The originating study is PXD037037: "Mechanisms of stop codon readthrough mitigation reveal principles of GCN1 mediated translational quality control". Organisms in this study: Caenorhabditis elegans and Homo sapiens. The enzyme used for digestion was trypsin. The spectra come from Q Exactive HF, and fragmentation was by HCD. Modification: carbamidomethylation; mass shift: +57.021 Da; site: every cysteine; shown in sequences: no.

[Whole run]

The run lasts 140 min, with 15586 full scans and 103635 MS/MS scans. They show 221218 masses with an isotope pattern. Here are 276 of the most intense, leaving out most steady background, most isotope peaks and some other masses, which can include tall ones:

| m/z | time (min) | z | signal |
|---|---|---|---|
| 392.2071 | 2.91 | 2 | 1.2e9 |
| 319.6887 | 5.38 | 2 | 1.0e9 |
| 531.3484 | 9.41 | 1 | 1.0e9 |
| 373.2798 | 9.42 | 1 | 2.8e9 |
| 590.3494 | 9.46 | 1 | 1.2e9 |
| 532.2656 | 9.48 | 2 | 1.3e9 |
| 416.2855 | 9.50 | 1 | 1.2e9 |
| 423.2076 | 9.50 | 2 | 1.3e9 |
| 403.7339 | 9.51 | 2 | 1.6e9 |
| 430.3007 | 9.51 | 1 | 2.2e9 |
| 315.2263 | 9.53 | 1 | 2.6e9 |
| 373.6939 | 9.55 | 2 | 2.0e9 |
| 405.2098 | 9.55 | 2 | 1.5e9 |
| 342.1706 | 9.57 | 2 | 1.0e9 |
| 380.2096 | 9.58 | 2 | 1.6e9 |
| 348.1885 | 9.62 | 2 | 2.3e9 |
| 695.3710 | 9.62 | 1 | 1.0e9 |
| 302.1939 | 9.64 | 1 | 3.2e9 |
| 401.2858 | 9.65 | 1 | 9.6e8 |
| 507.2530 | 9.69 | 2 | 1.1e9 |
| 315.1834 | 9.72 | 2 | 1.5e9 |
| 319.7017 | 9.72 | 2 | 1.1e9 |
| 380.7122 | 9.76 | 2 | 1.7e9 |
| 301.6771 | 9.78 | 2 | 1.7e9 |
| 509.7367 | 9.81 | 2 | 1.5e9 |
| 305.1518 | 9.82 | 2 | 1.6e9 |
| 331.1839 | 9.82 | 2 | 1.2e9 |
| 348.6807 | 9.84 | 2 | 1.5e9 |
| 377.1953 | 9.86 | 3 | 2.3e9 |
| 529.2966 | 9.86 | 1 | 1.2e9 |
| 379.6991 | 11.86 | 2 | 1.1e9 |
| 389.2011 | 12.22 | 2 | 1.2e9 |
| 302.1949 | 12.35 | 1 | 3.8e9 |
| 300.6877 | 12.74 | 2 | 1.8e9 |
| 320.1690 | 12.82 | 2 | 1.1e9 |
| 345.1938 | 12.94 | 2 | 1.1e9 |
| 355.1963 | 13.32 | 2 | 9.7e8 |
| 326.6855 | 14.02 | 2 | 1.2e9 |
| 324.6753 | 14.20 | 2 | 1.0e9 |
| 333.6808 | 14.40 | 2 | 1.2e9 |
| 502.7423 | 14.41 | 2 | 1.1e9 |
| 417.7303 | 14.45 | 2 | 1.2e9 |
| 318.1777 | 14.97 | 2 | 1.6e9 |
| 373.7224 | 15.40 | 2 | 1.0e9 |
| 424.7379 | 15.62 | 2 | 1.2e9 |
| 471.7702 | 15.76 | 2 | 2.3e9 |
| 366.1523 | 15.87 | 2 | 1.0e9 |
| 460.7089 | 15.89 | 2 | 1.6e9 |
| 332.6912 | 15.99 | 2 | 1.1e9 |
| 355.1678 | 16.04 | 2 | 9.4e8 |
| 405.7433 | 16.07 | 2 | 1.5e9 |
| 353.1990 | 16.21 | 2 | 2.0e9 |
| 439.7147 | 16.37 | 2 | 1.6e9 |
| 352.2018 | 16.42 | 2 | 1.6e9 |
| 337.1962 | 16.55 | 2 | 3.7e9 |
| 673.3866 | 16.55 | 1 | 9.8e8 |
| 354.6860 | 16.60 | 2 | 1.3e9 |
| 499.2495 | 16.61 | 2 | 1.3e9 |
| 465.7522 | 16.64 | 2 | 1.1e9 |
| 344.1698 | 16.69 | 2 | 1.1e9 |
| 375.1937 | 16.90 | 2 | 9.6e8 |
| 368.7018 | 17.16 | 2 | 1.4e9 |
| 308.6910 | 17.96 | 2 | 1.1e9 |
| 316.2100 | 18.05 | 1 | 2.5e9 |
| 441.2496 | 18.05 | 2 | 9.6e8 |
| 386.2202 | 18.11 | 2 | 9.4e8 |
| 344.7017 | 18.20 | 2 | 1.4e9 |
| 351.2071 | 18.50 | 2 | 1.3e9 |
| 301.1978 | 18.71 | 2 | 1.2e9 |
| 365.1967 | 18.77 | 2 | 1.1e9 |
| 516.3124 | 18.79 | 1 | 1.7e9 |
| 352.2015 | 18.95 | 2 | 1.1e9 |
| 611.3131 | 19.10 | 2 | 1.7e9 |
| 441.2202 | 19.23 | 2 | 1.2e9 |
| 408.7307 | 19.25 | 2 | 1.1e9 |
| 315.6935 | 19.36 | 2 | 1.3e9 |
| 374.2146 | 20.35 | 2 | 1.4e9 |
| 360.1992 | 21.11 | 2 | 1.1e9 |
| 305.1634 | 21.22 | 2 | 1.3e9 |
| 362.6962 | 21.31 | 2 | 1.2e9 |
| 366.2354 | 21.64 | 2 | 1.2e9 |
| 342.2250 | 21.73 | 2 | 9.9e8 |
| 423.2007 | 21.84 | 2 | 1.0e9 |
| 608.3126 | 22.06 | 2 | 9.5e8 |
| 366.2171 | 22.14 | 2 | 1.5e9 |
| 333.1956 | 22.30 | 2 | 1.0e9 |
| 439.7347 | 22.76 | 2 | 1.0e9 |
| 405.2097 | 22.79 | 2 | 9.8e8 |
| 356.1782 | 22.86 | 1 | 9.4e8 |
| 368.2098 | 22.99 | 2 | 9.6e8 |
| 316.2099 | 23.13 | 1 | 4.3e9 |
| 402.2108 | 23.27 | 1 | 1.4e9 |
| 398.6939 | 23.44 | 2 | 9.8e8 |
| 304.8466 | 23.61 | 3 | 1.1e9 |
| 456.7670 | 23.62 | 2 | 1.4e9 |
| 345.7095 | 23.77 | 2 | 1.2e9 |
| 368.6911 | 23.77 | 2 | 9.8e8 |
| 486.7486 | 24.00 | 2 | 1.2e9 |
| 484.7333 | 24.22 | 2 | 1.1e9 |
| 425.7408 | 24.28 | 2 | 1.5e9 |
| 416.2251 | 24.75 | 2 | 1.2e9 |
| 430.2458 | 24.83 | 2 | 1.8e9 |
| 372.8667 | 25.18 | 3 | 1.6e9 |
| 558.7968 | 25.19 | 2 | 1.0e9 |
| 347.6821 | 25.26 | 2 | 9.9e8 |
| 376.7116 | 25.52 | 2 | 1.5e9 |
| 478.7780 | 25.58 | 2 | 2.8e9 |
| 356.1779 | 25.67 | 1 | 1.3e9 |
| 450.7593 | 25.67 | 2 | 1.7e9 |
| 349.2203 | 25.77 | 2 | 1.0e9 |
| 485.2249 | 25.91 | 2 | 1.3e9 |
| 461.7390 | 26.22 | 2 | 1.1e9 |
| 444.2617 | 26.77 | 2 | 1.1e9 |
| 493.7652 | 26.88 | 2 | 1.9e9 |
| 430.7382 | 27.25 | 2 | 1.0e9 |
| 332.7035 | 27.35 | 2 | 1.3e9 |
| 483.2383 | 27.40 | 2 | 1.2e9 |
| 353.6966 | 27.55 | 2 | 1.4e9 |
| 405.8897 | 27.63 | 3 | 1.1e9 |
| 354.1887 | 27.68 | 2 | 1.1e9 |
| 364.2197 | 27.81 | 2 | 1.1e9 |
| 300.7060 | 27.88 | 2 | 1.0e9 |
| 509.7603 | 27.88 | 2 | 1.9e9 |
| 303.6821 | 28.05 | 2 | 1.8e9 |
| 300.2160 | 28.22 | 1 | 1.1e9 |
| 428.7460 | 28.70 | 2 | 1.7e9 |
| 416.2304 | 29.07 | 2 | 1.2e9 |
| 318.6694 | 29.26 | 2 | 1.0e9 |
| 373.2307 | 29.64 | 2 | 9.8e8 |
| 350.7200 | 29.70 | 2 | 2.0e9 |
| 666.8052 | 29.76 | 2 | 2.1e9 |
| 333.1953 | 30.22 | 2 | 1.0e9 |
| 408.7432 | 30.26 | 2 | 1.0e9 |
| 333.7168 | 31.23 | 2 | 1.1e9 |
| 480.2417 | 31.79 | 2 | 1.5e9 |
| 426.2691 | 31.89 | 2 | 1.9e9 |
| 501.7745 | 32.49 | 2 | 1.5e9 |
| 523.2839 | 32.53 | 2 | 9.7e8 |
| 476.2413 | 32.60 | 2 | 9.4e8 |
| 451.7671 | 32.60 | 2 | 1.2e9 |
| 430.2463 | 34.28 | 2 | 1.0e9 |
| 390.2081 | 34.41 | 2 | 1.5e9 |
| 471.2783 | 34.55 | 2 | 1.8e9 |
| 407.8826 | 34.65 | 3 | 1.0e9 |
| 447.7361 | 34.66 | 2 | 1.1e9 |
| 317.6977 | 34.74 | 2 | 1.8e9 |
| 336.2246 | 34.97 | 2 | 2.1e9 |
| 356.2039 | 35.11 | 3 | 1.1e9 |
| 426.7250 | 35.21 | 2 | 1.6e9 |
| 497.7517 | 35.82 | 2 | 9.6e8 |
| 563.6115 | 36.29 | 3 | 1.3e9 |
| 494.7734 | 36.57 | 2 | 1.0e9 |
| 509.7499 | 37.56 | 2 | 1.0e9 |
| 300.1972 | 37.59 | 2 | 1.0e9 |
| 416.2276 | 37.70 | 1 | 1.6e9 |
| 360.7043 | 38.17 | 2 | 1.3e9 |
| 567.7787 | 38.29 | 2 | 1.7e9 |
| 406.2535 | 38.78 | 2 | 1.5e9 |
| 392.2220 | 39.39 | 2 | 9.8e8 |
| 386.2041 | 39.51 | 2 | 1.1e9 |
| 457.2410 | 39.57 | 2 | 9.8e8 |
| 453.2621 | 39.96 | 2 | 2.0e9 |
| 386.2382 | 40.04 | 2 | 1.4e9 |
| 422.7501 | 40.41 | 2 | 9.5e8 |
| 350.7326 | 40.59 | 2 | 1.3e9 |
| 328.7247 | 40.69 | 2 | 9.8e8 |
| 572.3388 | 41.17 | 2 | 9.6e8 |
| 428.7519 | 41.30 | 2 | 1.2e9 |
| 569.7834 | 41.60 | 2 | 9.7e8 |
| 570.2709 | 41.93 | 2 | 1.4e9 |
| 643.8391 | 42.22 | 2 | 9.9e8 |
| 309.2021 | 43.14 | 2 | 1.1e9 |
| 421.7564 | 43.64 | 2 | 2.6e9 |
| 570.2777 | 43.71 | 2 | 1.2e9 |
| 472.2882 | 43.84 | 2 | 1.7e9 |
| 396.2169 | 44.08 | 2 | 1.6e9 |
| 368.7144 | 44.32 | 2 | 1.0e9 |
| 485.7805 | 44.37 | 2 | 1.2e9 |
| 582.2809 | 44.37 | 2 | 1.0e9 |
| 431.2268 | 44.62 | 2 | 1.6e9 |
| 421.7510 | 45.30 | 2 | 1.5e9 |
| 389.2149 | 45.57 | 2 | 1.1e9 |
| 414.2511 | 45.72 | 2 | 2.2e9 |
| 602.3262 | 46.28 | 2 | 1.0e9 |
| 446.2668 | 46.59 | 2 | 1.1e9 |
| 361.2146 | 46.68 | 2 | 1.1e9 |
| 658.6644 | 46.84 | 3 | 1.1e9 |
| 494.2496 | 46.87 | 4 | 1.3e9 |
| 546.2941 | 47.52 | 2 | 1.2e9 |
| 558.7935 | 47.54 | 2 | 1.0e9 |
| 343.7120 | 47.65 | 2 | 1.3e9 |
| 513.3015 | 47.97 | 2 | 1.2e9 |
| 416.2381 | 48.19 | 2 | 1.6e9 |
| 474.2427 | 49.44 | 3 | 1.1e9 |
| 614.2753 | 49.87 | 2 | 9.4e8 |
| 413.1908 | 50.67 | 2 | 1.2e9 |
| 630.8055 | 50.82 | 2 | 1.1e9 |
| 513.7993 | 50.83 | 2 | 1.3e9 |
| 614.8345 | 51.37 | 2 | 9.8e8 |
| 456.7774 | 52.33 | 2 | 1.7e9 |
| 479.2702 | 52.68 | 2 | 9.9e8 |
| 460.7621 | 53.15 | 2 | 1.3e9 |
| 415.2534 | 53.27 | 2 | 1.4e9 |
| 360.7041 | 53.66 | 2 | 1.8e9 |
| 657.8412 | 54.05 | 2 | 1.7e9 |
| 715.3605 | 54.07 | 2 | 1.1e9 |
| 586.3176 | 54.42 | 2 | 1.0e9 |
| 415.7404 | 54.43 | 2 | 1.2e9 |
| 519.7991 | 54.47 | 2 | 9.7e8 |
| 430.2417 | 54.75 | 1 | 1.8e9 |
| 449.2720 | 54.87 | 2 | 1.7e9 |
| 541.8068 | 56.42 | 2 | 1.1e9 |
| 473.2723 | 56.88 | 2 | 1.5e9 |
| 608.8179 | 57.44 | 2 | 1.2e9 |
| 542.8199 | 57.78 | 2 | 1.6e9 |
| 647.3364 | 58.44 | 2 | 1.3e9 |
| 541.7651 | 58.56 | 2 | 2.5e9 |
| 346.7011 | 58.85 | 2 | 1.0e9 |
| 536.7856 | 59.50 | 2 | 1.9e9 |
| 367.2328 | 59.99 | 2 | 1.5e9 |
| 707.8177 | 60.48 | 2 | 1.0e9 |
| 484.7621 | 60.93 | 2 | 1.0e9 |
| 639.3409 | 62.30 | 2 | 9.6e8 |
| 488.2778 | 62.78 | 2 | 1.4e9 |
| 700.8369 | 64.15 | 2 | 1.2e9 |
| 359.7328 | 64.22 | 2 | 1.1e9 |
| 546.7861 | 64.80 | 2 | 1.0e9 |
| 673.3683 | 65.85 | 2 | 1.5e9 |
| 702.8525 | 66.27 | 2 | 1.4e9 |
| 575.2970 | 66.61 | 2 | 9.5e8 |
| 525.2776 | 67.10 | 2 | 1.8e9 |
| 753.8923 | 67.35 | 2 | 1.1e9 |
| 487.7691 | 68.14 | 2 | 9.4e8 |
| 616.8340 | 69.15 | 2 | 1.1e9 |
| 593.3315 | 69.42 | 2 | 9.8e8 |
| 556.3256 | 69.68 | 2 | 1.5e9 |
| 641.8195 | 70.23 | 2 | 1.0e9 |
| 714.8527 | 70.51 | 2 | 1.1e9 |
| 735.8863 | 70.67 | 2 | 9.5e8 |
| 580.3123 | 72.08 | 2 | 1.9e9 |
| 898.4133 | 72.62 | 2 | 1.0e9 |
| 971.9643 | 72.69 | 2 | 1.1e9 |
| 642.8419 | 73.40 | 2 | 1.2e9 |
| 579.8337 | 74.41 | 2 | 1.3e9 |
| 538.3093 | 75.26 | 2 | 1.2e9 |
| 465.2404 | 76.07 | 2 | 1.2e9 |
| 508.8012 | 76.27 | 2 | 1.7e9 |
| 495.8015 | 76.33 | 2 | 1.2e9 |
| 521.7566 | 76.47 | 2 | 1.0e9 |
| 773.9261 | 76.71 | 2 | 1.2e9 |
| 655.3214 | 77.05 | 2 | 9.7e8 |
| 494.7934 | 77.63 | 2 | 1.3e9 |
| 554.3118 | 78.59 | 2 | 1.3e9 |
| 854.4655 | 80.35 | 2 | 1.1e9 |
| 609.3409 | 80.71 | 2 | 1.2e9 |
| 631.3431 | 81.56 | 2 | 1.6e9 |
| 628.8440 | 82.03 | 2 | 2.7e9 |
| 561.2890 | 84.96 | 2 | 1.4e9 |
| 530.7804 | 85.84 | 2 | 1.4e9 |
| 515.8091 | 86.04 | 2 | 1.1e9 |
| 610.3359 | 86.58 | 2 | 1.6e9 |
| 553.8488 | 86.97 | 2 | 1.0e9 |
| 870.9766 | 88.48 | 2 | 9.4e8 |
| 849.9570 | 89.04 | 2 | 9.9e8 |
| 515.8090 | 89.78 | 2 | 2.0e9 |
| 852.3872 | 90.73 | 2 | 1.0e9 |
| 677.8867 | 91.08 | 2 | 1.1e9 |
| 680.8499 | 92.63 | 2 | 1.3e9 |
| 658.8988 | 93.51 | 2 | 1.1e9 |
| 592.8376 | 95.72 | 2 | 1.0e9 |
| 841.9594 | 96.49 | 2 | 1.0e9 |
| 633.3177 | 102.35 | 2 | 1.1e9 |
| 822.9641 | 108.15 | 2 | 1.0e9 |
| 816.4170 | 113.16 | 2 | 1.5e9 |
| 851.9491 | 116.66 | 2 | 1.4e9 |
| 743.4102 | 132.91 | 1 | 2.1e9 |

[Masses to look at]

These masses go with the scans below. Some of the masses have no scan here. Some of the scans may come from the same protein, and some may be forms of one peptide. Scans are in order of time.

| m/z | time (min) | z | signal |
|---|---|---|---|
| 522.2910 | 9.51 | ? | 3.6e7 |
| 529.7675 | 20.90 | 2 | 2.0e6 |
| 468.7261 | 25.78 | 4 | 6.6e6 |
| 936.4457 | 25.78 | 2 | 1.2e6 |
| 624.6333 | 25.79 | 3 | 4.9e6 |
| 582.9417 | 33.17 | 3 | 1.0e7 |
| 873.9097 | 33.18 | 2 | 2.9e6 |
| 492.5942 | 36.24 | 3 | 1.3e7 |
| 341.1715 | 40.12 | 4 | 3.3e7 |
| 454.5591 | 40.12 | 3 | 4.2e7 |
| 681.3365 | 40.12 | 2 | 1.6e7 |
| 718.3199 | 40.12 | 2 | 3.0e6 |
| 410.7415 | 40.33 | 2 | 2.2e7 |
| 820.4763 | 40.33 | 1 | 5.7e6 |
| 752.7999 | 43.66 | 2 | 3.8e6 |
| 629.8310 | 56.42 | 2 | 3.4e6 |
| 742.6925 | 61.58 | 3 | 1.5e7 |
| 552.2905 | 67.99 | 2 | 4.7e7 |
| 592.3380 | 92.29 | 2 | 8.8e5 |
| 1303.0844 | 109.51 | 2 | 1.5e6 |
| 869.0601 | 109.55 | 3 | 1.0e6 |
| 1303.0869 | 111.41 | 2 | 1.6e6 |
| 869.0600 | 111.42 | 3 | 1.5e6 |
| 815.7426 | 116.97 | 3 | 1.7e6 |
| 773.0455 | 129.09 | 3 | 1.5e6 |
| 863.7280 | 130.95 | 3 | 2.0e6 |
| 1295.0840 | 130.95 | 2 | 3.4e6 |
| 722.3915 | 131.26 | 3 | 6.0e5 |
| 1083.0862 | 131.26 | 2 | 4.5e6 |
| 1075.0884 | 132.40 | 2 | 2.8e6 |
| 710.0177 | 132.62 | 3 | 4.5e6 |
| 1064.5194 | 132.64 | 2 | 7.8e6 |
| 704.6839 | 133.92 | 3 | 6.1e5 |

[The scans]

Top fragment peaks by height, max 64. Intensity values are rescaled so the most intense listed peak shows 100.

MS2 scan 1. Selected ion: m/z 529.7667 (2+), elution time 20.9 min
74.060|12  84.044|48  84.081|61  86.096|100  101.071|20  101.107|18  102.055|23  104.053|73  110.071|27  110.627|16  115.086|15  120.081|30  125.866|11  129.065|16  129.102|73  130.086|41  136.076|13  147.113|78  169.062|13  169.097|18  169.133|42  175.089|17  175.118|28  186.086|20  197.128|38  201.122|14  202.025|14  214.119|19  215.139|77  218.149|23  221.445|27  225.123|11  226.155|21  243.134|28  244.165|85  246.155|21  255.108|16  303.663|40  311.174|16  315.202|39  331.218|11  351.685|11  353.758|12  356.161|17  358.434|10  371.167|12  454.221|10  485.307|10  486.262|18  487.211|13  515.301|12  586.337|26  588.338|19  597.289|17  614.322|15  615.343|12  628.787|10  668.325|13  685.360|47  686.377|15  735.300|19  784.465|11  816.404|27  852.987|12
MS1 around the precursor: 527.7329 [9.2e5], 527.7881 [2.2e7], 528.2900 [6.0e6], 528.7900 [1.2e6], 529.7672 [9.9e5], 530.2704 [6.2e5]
Peak annotations: 86.096 [immonium L/I], 244.165 [y2], 147.113 [y1], 215.139 [a2], 129.102 [y1-H2O], 104.053 [immonium M], 84.081 [immonium K-NH3], 84.044 [immonium E-H2O], 685.360 [y6], 130.086 [y1-NH3], 243.134 [b2], 816.404 [y7], 102.055 [a1], 226.155 [y2-H2O], 101.071 [immonium Q], 486.262 [y4], 101.107 [immonium K], 597.289 [y5-NH3], 356.161 [b3-H2O], 614.322 [y5], 668.325 [y6-NH3], 371.167 [internal QNQ], 225.123 [b2-H2O]
Assignment: ELMAQNQPK (confident)
Source protein: Exostosin-like 3 (EXTL3, O43909, Homo sapiens)

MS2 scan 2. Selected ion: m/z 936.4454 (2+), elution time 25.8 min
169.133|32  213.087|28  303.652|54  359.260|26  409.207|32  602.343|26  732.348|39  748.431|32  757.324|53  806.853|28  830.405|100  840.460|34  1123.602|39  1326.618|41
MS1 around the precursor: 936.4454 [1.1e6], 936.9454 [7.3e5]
Peak annotations: 830.405 [y14^2], 757.324 [b13^2], 1326.618 [y11], 732.348 [y12^2], 840.460 [y7], 409.207 [b4], 806.853 [b14^2], 213.087 [b2], 359.260 [y3], 602.343 [y5]
Assignment: PDPVHNNEETHDQVLK (fairly confident)
Source protein: Large ribosomal subunit protein mL42 (MRPL42, Q9Y6G3, Homo sapiens)

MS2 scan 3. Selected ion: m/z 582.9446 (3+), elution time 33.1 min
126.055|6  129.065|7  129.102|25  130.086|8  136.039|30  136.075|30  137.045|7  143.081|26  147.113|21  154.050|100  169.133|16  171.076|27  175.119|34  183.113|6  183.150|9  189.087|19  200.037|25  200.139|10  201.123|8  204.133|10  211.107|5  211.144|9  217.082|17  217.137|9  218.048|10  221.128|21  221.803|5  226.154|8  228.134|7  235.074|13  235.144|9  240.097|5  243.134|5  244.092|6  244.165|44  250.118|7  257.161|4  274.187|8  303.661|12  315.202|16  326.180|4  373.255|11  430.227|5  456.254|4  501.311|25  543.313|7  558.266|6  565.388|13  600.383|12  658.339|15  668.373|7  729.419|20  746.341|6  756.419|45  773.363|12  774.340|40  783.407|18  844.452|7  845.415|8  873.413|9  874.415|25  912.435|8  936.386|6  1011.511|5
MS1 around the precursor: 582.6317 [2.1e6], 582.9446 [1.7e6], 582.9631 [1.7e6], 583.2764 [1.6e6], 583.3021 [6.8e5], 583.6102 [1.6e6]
Peak annotations: 244.165 [y2], 774.340 [b7], 874.415 [y8], 129.102 [y1-H2O], 147.113 [y1], 189.087 [a2], 217.082 [b2], 315.202 [y3], 658.339 [y6], 773.363 [y7], 873.413 [b8], 226.154 [y2-H2O], 130.086 [y1-NH3], 845.415 [a8], 543.313 [y5], 746.341 [a7], 430.227 [y4]
Assignment: SETRENGVTDDLDAPK (fairly confident)
Source protein: ATP-dependent RNA helicase DDX50 (DDX50, Q9BQ39, Homo sapiens)

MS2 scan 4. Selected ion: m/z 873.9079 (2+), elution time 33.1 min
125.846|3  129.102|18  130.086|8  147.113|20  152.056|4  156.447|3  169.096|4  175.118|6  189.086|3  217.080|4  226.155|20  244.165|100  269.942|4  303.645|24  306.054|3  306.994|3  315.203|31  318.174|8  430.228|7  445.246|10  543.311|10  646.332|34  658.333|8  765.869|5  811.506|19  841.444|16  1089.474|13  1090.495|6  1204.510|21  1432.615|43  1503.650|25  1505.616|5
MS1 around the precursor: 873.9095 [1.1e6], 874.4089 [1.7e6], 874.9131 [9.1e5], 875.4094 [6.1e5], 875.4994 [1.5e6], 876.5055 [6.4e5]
The same neutral mass as scan 3, at another charge and at about the same time. The peaks in common include that scan's b2, y1, y2, y3, y4, y5 and y6.
Peak annotations: 244.165 [y2], 1432.615 [b13], 315.203 [y3], 1503.650 [b14], 1204.510 [b11], 147.113 [y1], 226.155 [y2-H2O], 129.102 [y1-H2O], 1089.474 [b10], 543.311 [y5], 130.086 [y1-NH3], 658.333 [y6], 430.228 [y4], 765.869 [y14^2], 217.080 [b2], 169.096 [internal AP], 189.086 [a2]
Assignment: SETRENGVTDDLDAPK (fairly confident)
Source protein: ATP-dependent RNA helicase DDX50 (DDX50, Q9BQ39, Homo sapiens)

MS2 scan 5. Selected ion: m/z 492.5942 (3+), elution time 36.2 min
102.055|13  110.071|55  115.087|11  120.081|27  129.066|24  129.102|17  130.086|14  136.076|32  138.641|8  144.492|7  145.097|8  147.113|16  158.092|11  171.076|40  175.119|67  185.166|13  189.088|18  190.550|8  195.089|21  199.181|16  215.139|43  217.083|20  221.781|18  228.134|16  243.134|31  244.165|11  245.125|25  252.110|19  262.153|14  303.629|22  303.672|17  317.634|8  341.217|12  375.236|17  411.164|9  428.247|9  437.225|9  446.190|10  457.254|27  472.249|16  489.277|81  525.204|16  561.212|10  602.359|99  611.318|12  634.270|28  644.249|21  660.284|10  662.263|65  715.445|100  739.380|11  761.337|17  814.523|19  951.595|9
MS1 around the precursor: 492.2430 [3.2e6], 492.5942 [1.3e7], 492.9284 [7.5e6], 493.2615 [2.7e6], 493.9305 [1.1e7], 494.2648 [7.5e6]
Peak annotations: 715.445 [y6], 602.359 [y5], 489.277 [y4], 175.119 [y1], 662.263 [b6], 110.071 [immonium H], 634.270 [a6], 245.125 [y2-NH3], 644.249 [b6-H2O], 195.089 [internal GH], 217.083 [b2], 814.523 [y7], 252.110 [internal HN], 189.088 [a2], 375.236 [y3], 761.337 [b7], 525.204 [b5], 472.249 [y4-NH3], 228.134 [internal IN], 262.153 [y2], 341.217 [internal IIN], 158.092 [y1-NH3], 446.190 [internal GHNH], 411.164 [b4]
Assignment: TDGHNHVIINLSR (confident)
Source protein: Exostosin-like 3 (EXTL3, O43909, Homo sapiens)

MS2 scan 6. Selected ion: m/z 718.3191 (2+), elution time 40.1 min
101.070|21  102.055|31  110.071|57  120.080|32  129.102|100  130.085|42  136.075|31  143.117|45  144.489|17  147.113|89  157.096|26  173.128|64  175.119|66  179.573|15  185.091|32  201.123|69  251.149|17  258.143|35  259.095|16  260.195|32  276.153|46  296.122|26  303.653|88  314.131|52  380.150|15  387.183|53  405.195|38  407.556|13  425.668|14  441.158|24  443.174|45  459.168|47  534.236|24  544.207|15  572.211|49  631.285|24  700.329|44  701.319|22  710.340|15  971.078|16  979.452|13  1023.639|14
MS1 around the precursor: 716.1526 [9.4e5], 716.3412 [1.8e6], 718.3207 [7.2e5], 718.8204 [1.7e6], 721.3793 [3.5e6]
Peak annotations: 129.102 [y1-H2O], 147.113 [y1], 314.131 [b3], 572.211 [b5], 443.174 [b4], 130.085 [y1-NH3], 260.195 [y2], 185.091 [b2], 102.055 [immonium E], 296.122 [b3-H2O], 157.096 [a2]
Assignment: SPEEEEEEDVLK isolated at M+3 (confident)
Source protein: Isoform 2 of Cell cycle regulator of non-homologous end joining (CYREN, Q9BWK5-2, Homo sapiens) (or a close relative)

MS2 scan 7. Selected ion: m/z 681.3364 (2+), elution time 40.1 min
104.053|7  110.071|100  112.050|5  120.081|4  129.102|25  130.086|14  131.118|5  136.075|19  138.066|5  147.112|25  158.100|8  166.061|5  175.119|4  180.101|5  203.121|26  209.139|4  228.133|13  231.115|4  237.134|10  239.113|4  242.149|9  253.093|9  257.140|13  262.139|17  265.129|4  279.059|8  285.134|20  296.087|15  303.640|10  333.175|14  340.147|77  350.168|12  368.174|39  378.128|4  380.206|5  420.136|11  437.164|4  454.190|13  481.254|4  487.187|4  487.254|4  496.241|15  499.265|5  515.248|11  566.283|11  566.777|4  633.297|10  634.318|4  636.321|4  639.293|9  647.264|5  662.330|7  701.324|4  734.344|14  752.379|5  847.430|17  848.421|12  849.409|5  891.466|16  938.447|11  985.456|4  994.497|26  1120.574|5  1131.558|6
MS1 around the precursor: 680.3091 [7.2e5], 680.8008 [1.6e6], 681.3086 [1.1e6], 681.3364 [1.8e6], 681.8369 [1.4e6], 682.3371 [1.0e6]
Peak annotations: 110.071 [immonium H], 368.174 [b3], 994.497 [y8], 203.121 [a2], 147.112 [y1], 129.102 [y1-H2O], 285.134 [internal HF], 136.075 [immonium Y], 262.139 [y2], 847.430 [y7], 496.241 [y4], 130.086 [y1-NH3], 333.175 [y3], 734.344 [y6], 257.140 [internal HF-CO], 848.421 [b7-H2O], 350.168 [b3-H2O], 566.283 [y9^2], 237.134 [internal VH], 633.297 [y5], 104.053 [immonium M], 1131.558 [y9], 499.265 [internal HFLT], 239.113 [internal TH], 231.115 [b2], 209.139 [internal VH-CO], 120.081 [immonium F]
Assignment: MVHFLTHYADK (confident)
Source protein: PAT complex subunit CCDC47 (CCDC47, Q96A33, Homo sapiens)

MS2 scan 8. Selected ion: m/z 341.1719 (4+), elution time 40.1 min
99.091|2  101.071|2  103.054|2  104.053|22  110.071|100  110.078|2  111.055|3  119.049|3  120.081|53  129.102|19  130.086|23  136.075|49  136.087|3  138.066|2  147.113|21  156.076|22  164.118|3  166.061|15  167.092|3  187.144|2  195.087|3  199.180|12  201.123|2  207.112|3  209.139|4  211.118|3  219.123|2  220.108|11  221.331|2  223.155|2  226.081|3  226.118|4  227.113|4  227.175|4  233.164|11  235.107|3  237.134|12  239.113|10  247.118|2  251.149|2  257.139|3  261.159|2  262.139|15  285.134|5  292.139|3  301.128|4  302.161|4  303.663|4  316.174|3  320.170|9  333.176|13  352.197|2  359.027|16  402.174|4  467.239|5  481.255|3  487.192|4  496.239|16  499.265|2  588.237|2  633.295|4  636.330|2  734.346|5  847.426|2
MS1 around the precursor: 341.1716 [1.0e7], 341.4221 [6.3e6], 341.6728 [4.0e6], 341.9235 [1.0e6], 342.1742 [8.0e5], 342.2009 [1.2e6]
The same neutral mass as scan 7, at another charge and at about the same time. Recurring here: that scan's y1, y2, y3, y4, y5, y6 and y7.
Peak annotations: 110.071 [immonium H], 120.081 [immonium F], 136.075 [immonium Y], 130.086 [y1-NH3], 104.053 [immonium M], 147.113 [y1], 129.102 [y1-H2O], 496.239 [y4], 262.139 [y2], 333.176 [y3], 237.134 [internal VH], 233.164 [internal FL-CO], 239.113 [internal TH], 734.346 [y6], 285.134 [internal HF], 487.192 [internal HYAD], 209.139 [internal VH-CO], 301.128 [internal HY], 402.174 [internal THY], 633.295 [y5], 257.139 [internal HF-CO], 207.112 [internal YA-CO], 167.092 [y3^2], 235.107 [internal YA], 211.118 [internal TH-CO], 261.159 [internal FL], 499.265 [internal HFLT], 847.426 [y7], 352.197 [internal LTH]
Assignment: MVHFLTHYADK (confident)
Source protein: PAT complex subunit CCDC47 (CCDC47, Q96A33, Homo sapiens)

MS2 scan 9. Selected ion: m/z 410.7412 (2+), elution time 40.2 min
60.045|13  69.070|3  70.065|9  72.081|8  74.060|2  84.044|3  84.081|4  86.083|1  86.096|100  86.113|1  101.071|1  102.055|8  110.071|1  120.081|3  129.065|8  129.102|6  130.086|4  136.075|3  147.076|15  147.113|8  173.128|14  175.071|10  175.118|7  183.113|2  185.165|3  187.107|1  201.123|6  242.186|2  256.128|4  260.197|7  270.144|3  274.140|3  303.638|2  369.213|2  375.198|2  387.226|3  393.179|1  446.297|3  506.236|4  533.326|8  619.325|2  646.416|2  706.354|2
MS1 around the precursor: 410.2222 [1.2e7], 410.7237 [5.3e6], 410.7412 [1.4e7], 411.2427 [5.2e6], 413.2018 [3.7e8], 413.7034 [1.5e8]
Peak annotations: 86.096 [immonium L/I], 147.076 [a2], 173.128 [internal SI-CO], 60.045 [a1], 175.071 [b2], 147.113 [y1], 533.326 [y5], 72.081 [immonium V], 260.197 [y2], 129.102 [y1-H2O], 201.123 [internal SI], 256.128 [internal SSV-H2O], 84.081 [immonium K-NH3], 130.086 [y1-NH3], 274.140 [internal SSV], 270.144 [b3-H2O], 446.297 [y4], 387.226 [internal ISSV], 183.113 [internal SI-H2O], 646.416 [y6], 242.186 [y2-H2O], 187.107 [internal SV]
Assignment: SSISSVLK (confident)
Source protein: RNA-binding protein FXR1 (FXR1, P51114, Homo sapiens) (or a close relative)

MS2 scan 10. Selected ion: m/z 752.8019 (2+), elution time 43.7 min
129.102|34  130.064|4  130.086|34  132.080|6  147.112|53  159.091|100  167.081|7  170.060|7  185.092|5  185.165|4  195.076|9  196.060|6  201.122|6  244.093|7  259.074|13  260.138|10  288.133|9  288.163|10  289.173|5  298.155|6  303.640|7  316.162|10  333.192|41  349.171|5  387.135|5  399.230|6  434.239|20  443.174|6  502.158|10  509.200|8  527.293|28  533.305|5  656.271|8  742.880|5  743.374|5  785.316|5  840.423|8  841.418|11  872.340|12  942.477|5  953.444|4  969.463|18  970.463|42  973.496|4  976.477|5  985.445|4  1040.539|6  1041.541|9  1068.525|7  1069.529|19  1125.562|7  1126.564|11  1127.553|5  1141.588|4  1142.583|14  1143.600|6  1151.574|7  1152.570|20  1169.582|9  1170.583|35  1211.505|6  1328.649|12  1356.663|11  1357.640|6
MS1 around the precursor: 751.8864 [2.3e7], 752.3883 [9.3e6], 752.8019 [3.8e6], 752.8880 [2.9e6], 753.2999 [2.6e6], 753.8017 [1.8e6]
Peak annotations: 147.112 [y1], 129.102 [y1-H2O], 130.086 [y1-NH3], 259.074 [b2-H2O], 872.340 [y7], 502.158 [b4-H2O], 656.271 [y5], 509.200 [y4], 387.135 [b3-H2O], 349.171 [y3], 785.316 [y6]
Assignment: EM(+15.99)QDLSEFCSDK (confident)
Source protein: PAT complex subunit CCDC47 (CCDC47, Q96A33, Homo sapiens)

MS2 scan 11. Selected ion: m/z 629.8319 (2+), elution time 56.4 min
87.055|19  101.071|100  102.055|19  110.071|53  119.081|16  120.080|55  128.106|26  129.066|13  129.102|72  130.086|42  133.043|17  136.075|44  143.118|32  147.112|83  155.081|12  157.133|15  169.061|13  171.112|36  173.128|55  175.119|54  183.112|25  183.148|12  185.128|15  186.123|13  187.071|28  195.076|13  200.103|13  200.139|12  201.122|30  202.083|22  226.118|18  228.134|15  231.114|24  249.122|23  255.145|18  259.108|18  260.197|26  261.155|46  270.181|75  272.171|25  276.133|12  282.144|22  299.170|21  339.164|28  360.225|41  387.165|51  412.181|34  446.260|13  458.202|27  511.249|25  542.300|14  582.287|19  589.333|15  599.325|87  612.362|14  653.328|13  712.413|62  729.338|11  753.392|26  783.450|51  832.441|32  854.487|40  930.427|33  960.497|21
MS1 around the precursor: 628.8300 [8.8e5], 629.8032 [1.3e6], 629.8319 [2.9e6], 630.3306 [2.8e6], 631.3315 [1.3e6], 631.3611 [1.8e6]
Peak annotations: 101.071 [immonium Q], 599.325 [y6], 712.413 [y7], 120.080 [immonium F], 175.119 [y1], 783.450 [y8], 387.165 [b3-H2O], 854.487 [y9], 458.202 [b4-H2O], 272.171 [y2], 249.122 [a2], 299.170 [internal ALGG], 102.055 [a1], 87.055 [immonium N], 255.145 [y2-NH3], 259.108 [b2-H2O], 228.134 [internal LGG], 542.300 [y5]
Assignment: EFQAALGGNVPR (confident)
Source protein: Exostosin-like 3 (EXTL3, O43909, Homo sapiens)

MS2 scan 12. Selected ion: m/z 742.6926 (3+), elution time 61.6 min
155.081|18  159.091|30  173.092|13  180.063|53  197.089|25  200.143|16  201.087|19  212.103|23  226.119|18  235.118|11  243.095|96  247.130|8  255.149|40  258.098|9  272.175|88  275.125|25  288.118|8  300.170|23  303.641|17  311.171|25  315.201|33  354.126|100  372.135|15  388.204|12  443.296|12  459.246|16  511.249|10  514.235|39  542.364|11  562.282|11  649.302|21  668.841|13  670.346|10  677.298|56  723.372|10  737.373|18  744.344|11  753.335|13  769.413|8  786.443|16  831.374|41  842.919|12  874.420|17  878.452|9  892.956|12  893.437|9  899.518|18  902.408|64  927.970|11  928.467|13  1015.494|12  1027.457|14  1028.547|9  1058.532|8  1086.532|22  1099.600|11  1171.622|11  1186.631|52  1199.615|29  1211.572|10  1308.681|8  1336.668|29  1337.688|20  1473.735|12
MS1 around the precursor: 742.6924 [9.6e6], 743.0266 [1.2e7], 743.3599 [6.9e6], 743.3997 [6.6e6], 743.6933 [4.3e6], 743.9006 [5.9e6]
Peak annotations: 1336.668 [y10], 1199.615 [y9], 1086.532 [y8], 668.841 [y10^2], 562.282 [b9-NH3^2]
Assignment: MRLESLCHLCLACLFFR (tentative)
Source protein: Isoform 2 of Cell cycle regulator of non-homologous end joining (CYREN, Q9BWK5-2, Homo sapiens), if the peptide is right

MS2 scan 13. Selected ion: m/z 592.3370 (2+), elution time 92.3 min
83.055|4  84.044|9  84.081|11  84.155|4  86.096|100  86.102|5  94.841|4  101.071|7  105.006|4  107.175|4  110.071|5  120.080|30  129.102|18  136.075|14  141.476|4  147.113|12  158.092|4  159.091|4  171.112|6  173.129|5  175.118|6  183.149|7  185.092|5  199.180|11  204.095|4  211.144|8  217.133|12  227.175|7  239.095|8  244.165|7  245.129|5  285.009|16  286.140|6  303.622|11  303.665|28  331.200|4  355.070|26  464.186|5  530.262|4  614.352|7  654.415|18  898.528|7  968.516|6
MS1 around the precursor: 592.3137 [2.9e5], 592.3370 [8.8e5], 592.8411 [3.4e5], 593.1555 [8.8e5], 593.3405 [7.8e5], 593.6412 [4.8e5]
Peak annotations: 86.096 [immonium L/I], 120.080 [immonium F], 654.415 [y6], 129.102 [y1-H2O], 217.133 [internal PF-CO], 147.113 [y1], 84.081 [immonium K-NH3], 199.180 [internal IL-CO], 211.144 [internal PI], 227.175 [internal IL], 244.165 [y2], 183.149 [internal PI-CO], 898.528 [y8], 286.140 [b3], 171.112 [b2], 185.092 [internal SP], 245.129 [internal PF], 530.262 [b5], 331.200 [y3]
Assignment: LGDPFPILSPK (confident)
Source protein: Golgi pH regulator A (GPR89A, B7ZAQ6, Homo sapiens)

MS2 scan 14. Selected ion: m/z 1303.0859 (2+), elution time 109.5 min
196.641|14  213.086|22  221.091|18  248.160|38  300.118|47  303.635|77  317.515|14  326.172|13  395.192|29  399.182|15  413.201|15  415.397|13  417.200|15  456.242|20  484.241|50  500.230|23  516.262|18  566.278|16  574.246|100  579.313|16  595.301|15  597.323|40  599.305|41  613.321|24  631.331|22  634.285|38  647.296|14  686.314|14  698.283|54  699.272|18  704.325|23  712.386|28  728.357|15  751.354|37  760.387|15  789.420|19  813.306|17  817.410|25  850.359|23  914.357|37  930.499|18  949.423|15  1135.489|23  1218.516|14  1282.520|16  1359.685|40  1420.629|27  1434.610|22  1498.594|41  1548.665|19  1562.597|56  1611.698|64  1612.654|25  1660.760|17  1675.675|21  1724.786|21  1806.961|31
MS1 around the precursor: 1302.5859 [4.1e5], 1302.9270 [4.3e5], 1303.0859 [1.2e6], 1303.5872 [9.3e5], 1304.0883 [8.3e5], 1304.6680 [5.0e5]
Peak annotations: 1562.597 [y14], 698.283 [y6], 1498.594 [y14-CH4SO], 248.160 [y2], 634.285 [y6-CH4SO], 914.357 [y8], 817.410 [b8], 850.359 [y8-CH4SO], 1135.489 [y11-CH4SO], 1675.675 [y15], 221.091 [b2], 930.499 [b9], 813.306 [y7], 1282.520 [y12-CH4SO], 949.423 [y9-CH4SO], 728.357 [b7-H2O]
Assignment: YGLPDSLAILSEM(+15.99)GEVTDGM(+15.99)MDTK (tentative) / YGLPDSLAILSEM(+15.99)GEVTDGMM(+15.99)DTK (tentative)
Positional isomers that this scan does not fully resolve.
Source protein: PAT complex subunit CCDC47 (CCDC47, Q96A33, Homo sapiens)

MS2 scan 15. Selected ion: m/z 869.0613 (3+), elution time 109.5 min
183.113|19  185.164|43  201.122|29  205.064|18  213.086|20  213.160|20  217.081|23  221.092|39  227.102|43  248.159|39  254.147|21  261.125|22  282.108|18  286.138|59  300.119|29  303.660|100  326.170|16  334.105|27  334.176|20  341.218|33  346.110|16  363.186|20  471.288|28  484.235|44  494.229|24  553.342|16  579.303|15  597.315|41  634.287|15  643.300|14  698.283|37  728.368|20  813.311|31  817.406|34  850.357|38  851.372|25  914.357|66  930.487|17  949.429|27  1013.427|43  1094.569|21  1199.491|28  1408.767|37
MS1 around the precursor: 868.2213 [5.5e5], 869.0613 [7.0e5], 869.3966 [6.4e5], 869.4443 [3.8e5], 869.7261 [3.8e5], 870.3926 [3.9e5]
Peak annotations: 914.357 [y8], 286.138 [internal GEV], 484.235 [internal PDSLA], 1013.427 [y9], 221.092 [b2], 248.159 [y2], 850.357 [y8-CH4SO], 698.283 [y6], 817.406 [b8], 813.311 [y7], 300.119 [internal PDS], 1199.491 [y11], 334.105 [internal EM(+15.99)G], 949.429 [y9-CH4SO], 494.229 [y4], 334.176 [b3], 363.186 [y3], 282.108 [internal PDS-H2O], 930.487 [b9], 326.170 [internal LPD], 634.287 [y6-CH4SO]
Assignment: YGLPDSLAILSEM(+15.99)GEVTDGM(+15.99)MDTK (fairly confident)
Source protein: PAT complex subunit CCDC47 (CCDC47, Q96A33, Homo sapiens)

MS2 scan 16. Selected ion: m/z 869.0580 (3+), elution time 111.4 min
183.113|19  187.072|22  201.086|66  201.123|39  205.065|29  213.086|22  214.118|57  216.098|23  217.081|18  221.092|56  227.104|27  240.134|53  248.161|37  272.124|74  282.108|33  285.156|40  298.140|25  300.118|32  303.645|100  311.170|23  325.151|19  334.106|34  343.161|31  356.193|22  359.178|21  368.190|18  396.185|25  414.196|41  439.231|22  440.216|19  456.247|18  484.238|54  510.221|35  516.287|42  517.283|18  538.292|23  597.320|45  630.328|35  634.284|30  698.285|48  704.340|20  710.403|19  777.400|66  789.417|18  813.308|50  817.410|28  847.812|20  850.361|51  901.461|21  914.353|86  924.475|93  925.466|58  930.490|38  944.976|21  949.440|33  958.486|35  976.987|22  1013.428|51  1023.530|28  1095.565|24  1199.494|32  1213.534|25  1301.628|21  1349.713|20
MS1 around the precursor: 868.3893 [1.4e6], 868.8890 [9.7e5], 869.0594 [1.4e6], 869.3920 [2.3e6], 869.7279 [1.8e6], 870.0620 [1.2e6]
Same precursor as scan 15, but 2 min later. A modification may sit on another residue here, which would move the fragments between the two sites. Recurring here: scan 15's b8, b9, y2, y6, y7, y8, y9 and y11.
Peak annotations: 914.353 [y8], 221.092 [b2], 484.238 [internal PDSLA], 1013.428 [y9], 850.361 [y8-CH4SO], 813.308 [y7], 698.285 [y6], 597.320 [internal PDSLAI], 930.490 [b9], 248.161 [y2], 510.221 [y4], 334.106 [internal EM(+15.99)G], 282.108 [internal PDS-H2O], 1199.494 [y11], 300.118 [internal PDS], 634.284 [y6-CH4SO], 817.410 [b8], 789.417 [a8]
Assignment: YGLPDSLAILSEM(+15.99)GEVTDGMM(+15.99)DTK (fairly confident) / YGLPDSLAILSEM(+15.99)GEVTDGM(+15.99)MDTK (doubtful)
Positional isomers that this scan does not fully resolve.
Source protein: PAT complex subunit CCDC47 (CCDC47, Q96A33, Homo sapiens)

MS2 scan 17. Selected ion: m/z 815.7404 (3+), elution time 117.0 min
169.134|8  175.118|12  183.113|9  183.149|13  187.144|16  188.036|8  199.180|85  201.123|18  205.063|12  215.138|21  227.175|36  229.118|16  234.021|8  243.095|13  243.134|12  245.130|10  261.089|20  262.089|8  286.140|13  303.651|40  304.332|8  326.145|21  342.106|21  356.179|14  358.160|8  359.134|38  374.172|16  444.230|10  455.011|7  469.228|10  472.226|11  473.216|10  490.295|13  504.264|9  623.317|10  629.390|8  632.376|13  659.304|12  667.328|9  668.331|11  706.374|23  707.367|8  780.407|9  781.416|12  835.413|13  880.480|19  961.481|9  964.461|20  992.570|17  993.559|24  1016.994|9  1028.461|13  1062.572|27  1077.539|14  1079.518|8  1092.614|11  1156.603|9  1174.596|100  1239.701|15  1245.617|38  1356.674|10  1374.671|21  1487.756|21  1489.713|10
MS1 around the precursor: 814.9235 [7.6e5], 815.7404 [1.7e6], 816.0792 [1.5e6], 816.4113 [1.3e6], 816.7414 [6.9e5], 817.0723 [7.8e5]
Peak annotations: 1174.596 [y10], 199.180 [a2], 1245.617 [y11], 359.134 [internal WGD], 227.175 [b2], 706.374 [y6], 1487.756 [y13], 1374.671 [y12], 964.461 [y8], 374.172 [internal IME], 1077.539 [y9], 835.413 [y7], 490.295 [y4], 286.140 [internal GDI], 1356.674 [y12-H2O], 469.228 [internal PLEE], 623.317 [y11^2], 1016.994 [y18^2]
Assignment: LLWGDIMELEAPLEESESQKK (confident)
Source protein: ATP-dependent RNA helicase DDX50 (DDX50, Q9BQ39, Homo sapiens)
Likely co-fragmented peptide: GM(+15.99)GGAFVLVLYDEIK/2 at m/z 814.42, with 205.063 [b2], 504.264 [y4], 667.328 [y5], 780.407 [y6], 992.570 [y8]

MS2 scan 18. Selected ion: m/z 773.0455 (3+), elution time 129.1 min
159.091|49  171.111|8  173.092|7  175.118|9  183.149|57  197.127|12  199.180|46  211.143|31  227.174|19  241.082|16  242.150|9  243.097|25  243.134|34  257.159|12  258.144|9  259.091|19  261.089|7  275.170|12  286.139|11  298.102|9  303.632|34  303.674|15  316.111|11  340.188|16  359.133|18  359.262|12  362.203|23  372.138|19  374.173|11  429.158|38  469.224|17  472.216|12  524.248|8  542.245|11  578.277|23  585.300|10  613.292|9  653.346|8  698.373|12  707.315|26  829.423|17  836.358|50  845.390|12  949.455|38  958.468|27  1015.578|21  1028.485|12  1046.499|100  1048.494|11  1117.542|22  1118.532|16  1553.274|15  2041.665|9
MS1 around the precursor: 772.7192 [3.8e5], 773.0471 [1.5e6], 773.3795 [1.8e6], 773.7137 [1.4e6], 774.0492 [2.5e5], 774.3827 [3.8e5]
Against scan 17, this peptide measures about 128.08 Da lighter. The peaks in common include scan 17's b2. Shifted by that mass: that scan's y4 to 362.203 (y3 here), y6 to 578.277 (y5 here), y7 to 707.315 (y6 here), y8 to 836.358 (y7 here), y9 to 949.455 (y8 here).
Peak annotations: 1046.499 [y9], 183.149 [internal PL-CO], 836.358 [y7], 159.091 [immonium W], 199.180 [a2], 949.455 [y8], 243.134 [internal EL], 211.143 [internal PL], 958.468 [b8], 707.315 [y6], 578.277 [y5], 362.203 [y3], 1117.542 [y10], 259.091 [internal EE], 227.174 [b2], 359.133 [internal WGD], 469.224 [internal PLEE], 829.423 [b7], 241.082 [internal EE-H2O], 340.188 [internal PLE], 698.373 [b6], 1028.485 [y9-H2O], 275.170 [y2], 472.216 [internal LWGD], 257.159 [y2-H2O], 286.139 [internal GDI], 374.173 [internal IME], 585.300 [b5], 258.144 [y2-NH3], 261.089 [internal ME], 173.092 [y3-NH3^2]
Assignment: LLWGDIMELEAPLEESESQK (confident)
Source protein: ATP-dependent RNA helicase DDX50 (DDX50, Q9BQ39, Homo sapiens)

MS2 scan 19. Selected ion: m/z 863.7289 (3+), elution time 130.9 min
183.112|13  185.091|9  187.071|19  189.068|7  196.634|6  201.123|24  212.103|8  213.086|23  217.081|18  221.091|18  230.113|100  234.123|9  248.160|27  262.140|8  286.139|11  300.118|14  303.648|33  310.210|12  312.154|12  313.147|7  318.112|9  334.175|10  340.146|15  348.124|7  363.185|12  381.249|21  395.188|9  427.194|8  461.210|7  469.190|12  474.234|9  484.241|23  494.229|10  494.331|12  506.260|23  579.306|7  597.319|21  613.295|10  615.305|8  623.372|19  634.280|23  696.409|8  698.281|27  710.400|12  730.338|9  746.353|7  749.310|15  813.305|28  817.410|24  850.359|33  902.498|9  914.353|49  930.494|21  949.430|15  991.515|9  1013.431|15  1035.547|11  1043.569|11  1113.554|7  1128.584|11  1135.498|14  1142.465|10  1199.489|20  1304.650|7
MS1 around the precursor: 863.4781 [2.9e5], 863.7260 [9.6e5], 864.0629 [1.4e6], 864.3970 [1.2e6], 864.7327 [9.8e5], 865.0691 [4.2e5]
Compared with scan 16, this peptide measures about 15.99 Da lighter. Shared peaks include scan 16's b8, b9, y2, y6, y7, y8, y9 and y11. Shifted by that mass: that scan's y4 to 494.229.
Peak annotations: 914.353 [y8], 850.359 [y8-CH4SO], 813.305 [y7], 698.281 [y6], 248.160 [y2], 817.410 [b8], 634.280 [y6-CH4SO], 484.241 [internal PDSLA], 597.319 [internal PDSLAI], 930.494 [b9], 1199.489 [y11], 221.091 [b2], 1013.431 [y9], 949.430 [y9-CH4SO], 749.310 [y7-CH4SO], 300.118 [internal PDS], 363.185 [y3], 286.139 [internal GEV], 1043.569 [b10], 494.229 [y4], 334.175 [b3], 1142.465 [y10], 318.112 [internal EMG], 902.498 [a9], 348.124 [internal SEM]
Assignment: YGLPDSLAILSEMGEVTDGM(+15.99)MDTK (fairly confident) / YGLPDSLAILSEMGEVTDGMM(+15.99)DTK (doubtful)
Positional isomers that this scan does not fully resolve.
Source protein: PAT complex subunit CCDC47 (CCDC47, Q96A33, Homo sapiens)

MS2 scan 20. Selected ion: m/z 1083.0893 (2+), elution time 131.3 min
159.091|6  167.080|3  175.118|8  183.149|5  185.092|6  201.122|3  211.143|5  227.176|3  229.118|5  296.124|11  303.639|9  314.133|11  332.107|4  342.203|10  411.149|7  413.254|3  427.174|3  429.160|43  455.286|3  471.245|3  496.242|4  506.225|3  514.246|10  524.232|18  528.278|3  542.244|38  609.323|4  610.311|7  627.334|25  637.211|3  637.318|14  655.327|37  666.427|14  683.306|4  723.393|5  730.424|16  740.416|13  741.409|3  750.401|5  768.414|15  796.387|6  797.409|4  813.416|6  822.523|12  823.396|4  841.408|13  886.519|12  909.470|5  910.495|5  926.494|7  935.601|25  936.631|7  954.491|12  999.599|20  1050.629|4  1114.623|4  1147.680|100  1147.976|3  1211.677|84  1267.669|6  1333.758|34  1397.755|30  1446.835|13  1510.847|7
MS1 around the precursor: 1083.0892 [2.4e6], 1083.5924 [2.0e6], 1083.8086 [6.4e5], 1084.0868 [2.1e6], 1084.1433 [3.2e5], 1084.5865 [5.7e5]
Peak annotations: 1147.680 [y11-CH4SO], 1211.677 [y11], 429.160 [internal PSED], 542.244 [b5], 655.327 [b6], 1333.758 [y12-CH4SO], 1397.755 [y12], 627.334 [a6], 935.601 [y9-CH4SO], 999.599 [y9], 524.232 [b5-H2O], 730.424 [y6], 768.414 [b7], 666.427 [y6-CH4SO], 637.318 [b6-H2O], 740.416 [a7], 1446.835 [y13-CH4SO], 954.491 [b8], 886.519 [y8], 314.133 [internal PSE], 296.124 [internal PSE-H2O], 342.203 [internal DLL], 514.246 [a5], 175.118 [y1], 1510.847 [y13], 926.494 [a8], 159.091 [immonium W], 185.092 [internal PS], 229.118 [internal DL], 211.143 [b2], 183.149 [a2], 750.401 [b7-H2O], 1114.623 [y10], 332.107 [internal SED], 1050.629 [y10-CH4SO], 167.080 [internal PS-H2O], 201.122 [internal DL-CO], 528.278 [internal DLLW], 413.254 [internal LLW], 227.176 [internal LL], 471.245 [internal EDLL]
Assignment: LPSEDLLWPDIGVPIM(+15.99)VVR (confident)
Source protein: Exostosin-like 3 (EXTL3, O43909, Homo sapiens)

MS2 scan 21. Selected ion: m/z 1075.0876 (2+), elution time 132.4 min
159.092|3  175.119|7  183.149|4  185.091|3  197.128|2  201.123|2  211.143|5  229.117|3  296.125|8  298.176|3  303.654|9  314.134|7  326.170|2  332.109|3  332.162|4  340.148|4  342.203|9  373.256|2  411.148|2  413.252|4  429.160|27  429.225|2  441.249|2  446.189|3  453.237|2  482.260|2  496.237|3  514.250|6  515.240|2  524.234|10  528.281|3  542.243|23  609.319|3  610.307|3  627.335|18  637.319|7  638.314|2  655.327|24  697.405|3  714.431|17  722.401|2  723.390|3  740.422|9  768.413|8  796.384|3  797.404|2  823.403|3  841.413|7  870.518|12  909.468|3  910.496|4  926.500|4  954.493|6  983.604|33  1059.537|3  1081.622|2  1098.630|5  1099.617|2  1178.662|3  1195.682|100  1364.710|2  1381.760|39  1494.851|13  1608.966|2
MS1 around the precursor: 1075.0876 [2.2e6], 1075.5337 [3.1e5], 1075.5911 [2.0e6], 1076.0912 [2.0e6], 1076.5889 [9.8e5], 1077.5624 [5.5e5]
Against scan 20, this peptide measures about 16.00 Da lighter. Shared peaks include that scan's b2, b5, b6, b7, b8 and y1. Shifted by that mass: that scan's y6 to 714.431, y8 to 870.518, y9 to 983.604, y10 to 1098.630, y11 to 1195.682.
Peak annotations: 1195.682 [y11], 1381.760 [y12], 983.604 [y9], 429.160 [internal PSED], 655.327 [b6], 542.243 [b5], 627.335 [a6], 714.431 [y6], 1494.851 [y13], 870.518 [y8], 524.234 [b5-H2O], 342.203 [internal DLL], 740.422 [a7], 296.125 [internal PSE-H2O], 768.413 [b7], 637.319 [b6-H2O], 314.134 [internal PSE], 175.119 [y1], 514.250 [a5], 954.493 [b8], 211.143 [b2], 1098.630 [y10], 183.149 [a2], 926.500 [y16^2], 413.252 [internal LLW], 185.091 [internal PS], 697.405 [y6-NH3], 528.281 [internal DLLW], 159.092 [immonium W], 332.109 [internal SED], 298.176 [b3], 1178.662 [y11-NH3], 229.117 [internal DL], 482.260 [internal PDIGV], 441.249 [internal VPIM], 201.123 [internal DL-CO], 197.128 [internal VP], 326.170 [internal PDI], 373.256 [y3]
Assignment: LPSEDLLWPDIGVPIMVVR (confident)
Source protein: Exostosin-like 3 (EXTL3, O43909, Homo sapiens)

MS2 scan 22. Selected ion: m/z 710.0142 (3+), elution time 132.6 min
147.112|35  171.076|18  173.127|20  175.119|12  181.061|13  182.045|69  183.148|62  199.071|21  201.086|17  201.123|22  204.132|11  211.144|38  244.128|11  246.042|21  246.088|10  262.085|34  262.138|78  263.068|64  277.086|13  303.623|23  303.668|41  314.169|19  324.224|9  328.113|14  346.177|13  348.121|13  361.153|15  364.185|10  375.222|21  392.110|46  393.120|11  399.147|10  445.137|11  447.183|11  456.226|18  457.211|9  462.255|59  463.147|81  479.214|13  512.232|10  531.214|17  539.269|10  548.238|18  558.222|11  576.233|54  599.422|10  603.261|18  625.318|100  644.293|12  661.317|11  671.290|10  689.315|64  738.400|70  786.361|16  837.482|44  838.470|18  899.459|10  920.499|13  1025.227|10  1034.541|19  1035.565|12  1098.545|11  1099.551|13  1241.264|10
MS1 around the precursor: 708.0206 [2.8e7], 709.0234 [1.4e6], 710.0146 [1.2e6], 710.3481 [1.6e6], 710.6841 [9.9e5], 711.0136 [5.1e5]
Peak annotations: 625.318 [y5], 463.147 [b4], 262.138 [y2], 738.400 [y6], 689.315 [b6], 263.068 [b2], 183.148 [internal LP-CO], 462.255 [y4], 576.233 [b5], 392.110 [b3], 211.144 [internal LP], 147.112 [y1], 262.085 [internal NM(+15.99)], 201.123 [internal SI], 199.071 [b2-CH4SO], 375.222 [y3], 173.127 [internal SI-CO], 314.169 [internal EAL], 1034.541 [y9-CH4SO], 603.261 [internal PLMNM(+15.99)], 548.238 [a5], 456.226 [internal PLMN], 201.086 [internal EA], 786.361 [b7], 361.153 [internal NM(+15.99)V], 328.113 [b3-CH4SO], 346.177 [internal IYS-H2O], 920.499 [y8-CH4SO], 1099.551 [y9 isotope], 348.121 [internal M(+15.99)EA], 277.086 [internal M(+15.99)E], 479.214 [internal YSID], 1098.545 [y9], 244.128 [y2-H2O], 445.137 [b4-H2O], 558.222 [b5-H2O], 661.317 [a6], 899.459 [b8], 399.147 [b4-CH4SO], 512.232 [b5-CH4SO], 246.088 [internal MN], 364.185 [internal IYS], 324.224 [internal LLP]
Assignment: DM(+15.99)EALLPLMNM(+15.99)VIYSIDK (fairly confident) / DM(+15.99)EALLPLM(+15.99)NMVIYSIDK (doubtful)
Positional isomers that this scan does not fully resolve.
Source protein: PAT complex subunit CCDC47 (CCDC47, Q96A33, Homo sapiens)

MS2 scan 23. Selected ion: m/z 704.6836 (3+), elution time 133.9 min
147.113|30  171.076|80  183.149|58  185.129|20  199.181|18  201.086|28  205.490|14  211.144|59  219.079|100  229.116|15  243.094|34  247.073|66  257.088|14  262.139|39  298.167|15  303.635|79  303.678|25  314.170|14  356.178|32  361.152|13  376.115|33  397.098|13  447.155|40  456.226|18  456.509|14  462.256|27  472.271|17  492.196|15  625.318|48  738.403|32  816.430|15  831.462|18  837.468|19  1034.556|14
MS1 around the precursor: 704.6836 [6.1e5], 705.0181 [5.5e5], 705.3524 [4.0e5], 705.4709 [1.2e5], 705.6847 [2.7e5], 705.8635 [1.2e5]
Compared with scan 22, the neutral mass is about 15.99 Da lighter. Recurring here: that scan's y1, y2, y4, y5 and y6. Moved by the same mass: that scan's b2 to 247.073, b3 to 376.115, b4 to 447.155.
Peak annotations: 219.079 [a2], 247.073 [b2], 211.144 [internal LP], 183.149 [internal LP-CO], 625.318 [y5], 447.155 [b4], 262.139 [y2], 376.115 [b3], 738.403 [y6], 147.113 [y1], 201.086 [internal EA], 462.256 [y4], 185.129 [internal AL], 837.468 [y7], 456.226 [internal PLMN], 229.116 [internal ID], 492.196 [internal MNM(+15.99)V], 314.170 [internal EAL], 1034.556 [y9-CH4SO], 361.152 [internal NM(+15.99)V]
Assignment: DMEALLPLMNM(+15.99)VIYSIDK (tentative) / DMEALLPLM(+15.99)NMVIYSIDK (tentative)
Positional isomers that this scan does not fully resolve.
Source protein: PAT complex subunit CCDC47 (CCDC47, Q96A33, Homo sapiens)

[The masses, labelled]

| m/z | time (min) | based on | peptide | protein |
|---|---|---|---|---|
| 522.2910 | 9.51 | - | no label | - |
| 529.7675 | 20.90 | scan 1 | ELMAQNQPK | EXTL3 |
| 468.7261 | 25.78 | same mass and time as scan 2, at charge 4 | PDPVHNNEETHDQVLK | MRPL42 |
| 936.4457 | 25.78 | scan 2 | PDPVHNNEETHDQVLK | MRPL42 |
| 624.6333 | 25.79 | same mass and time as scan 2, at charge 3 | PDPVHNNEETHDQVLK | MRPL42 |
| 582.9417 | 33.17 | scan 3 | SETRENGVTDDLDAPK | DDX50 |
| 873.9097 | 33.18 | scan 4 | SETRENGVTDDLDAPK | DDX50 |
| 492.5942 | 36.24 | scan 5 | TDGHNHVIINLSR | EXTL3 |
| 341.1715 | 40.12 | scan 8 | MVHFLTHYADK | CCDC47 |
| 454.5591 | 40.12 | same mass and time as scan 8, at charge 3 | MVHFLTHYADK | CCDC47 |
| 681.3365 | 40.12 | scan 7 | MVHFLTHYADK | CCDC47 |
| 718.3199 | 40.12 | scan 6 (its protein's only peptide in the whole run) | SPEEEEEEDVLK isolated at M+3 | CYREN (or a close relative) (rests on one peptide) |
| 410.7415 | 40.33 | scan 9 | SSISSVLK | FXR1 (or a close relative) |
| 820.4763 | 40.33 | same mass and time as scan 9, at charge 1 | SSISSVLK | FXR1 (or a close relative) |
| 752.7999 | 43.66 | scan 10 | EM(+15.99)QDLSEFCSDK | CCDC47 |
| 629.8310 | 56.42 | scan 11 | EFQAALGGNVPR | EXTL3 |
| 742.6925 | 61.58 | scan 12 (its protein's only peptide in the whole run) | MRLESLCHLCLACLFFR (uncertain) | CYREN, if the peptide is right (rests on one peptide) |
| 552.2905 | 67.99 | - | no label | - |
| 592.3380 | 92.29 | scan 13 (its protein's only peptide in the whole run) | LGDPFPILSPK | GPR89A (rests on one peptide) |
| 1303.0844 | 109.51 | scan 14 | YGLPDSLAILSEM(+15.99)GEVTDGM(+15.99)MDTK (site uncertain) | CCDC47 |
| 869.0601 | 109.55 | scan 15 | YGLPDSLAILSEM(+15.99)GEVTDGM(+15.99)MDTK | CCDC47 |
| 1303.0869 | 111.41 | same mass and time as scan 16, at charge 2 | YGLPDSLAILSEM(+15.99)GEVTDGMM(+15.99)DTK (site uncertain) | CCDC47 |
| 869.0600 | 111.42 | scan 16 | YGLPDSLAILSEM(+15.99)GEVTDGMM(+15.99)DTK (site uncertain) | CCDC47 |
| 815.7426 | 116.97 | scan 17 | LLWGDIMELEAPLEESESQKK | DDX50 |
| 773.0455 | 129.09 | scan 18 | LLWGDIMELEAPLEESESQK | DDX50 |
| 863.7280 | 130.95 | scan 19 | YGLPDSLAILSEMGEVTDGM(+15.99)MDTK (site uncertain) | CCDC47 |
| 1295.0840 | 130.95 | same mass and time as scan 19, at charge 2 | YGLPDSLAILSEMGEVTDGM(+15.99)MDTK (site uncertain) | CCDC47 |
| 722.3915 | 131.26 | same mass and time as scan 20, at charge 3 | LPSEDLLWPDIGVPIM(+15.99)VVR | EXTL3 |
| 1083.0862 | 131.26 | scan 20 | LPSEDLLWPDIGVPIM(+15.99)VVR | EXTL3 |
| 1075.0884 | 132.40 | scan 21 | LPSEDLLWPDIGVPIMVVR | EXTL3 |
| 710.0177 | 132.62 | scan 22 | DM(+15.99)EALLPLMNM(+15.99)VIYSIDK (site uncertain) | CCDC47 |
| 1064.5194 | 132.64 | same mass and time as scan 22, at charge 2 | DM(+15.99)EALLPLMNM(+15.99)VIYSIDK (site uncertain) | CCDC47 |
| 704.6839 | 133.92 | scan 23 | DMEALLPLMNM(+15.99)VIYSIDK (site uncertain) | CCDC47 |

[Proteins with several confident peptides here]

- Scans 1, 5, 11, 20 and 21: 4 peptides of Exostosin-like 3 (EXTL3, O43909, Homo sapiens). These scans cover residues 144-152, 268-280, 649-660 and 701-719 of its 919 residues.
- Scans 3, 4, 17 and 18: 3 peptides of ATP-dependent RNA helicase DDX50 (DDX50, Q9BQ39, Homo sapiens). These scans cover residues 5-25 and 45-60 of its 737 residues.
- Scans 7, 8, 10, 14, 15, 16, 19, 22 and 23: 4 peptides of PAT complex subunit CCDC47 (CCDC47, Q96A33, Homo sapiens). These scans cover residues 275-286, 293-327 and 375-392 of its 483 residues.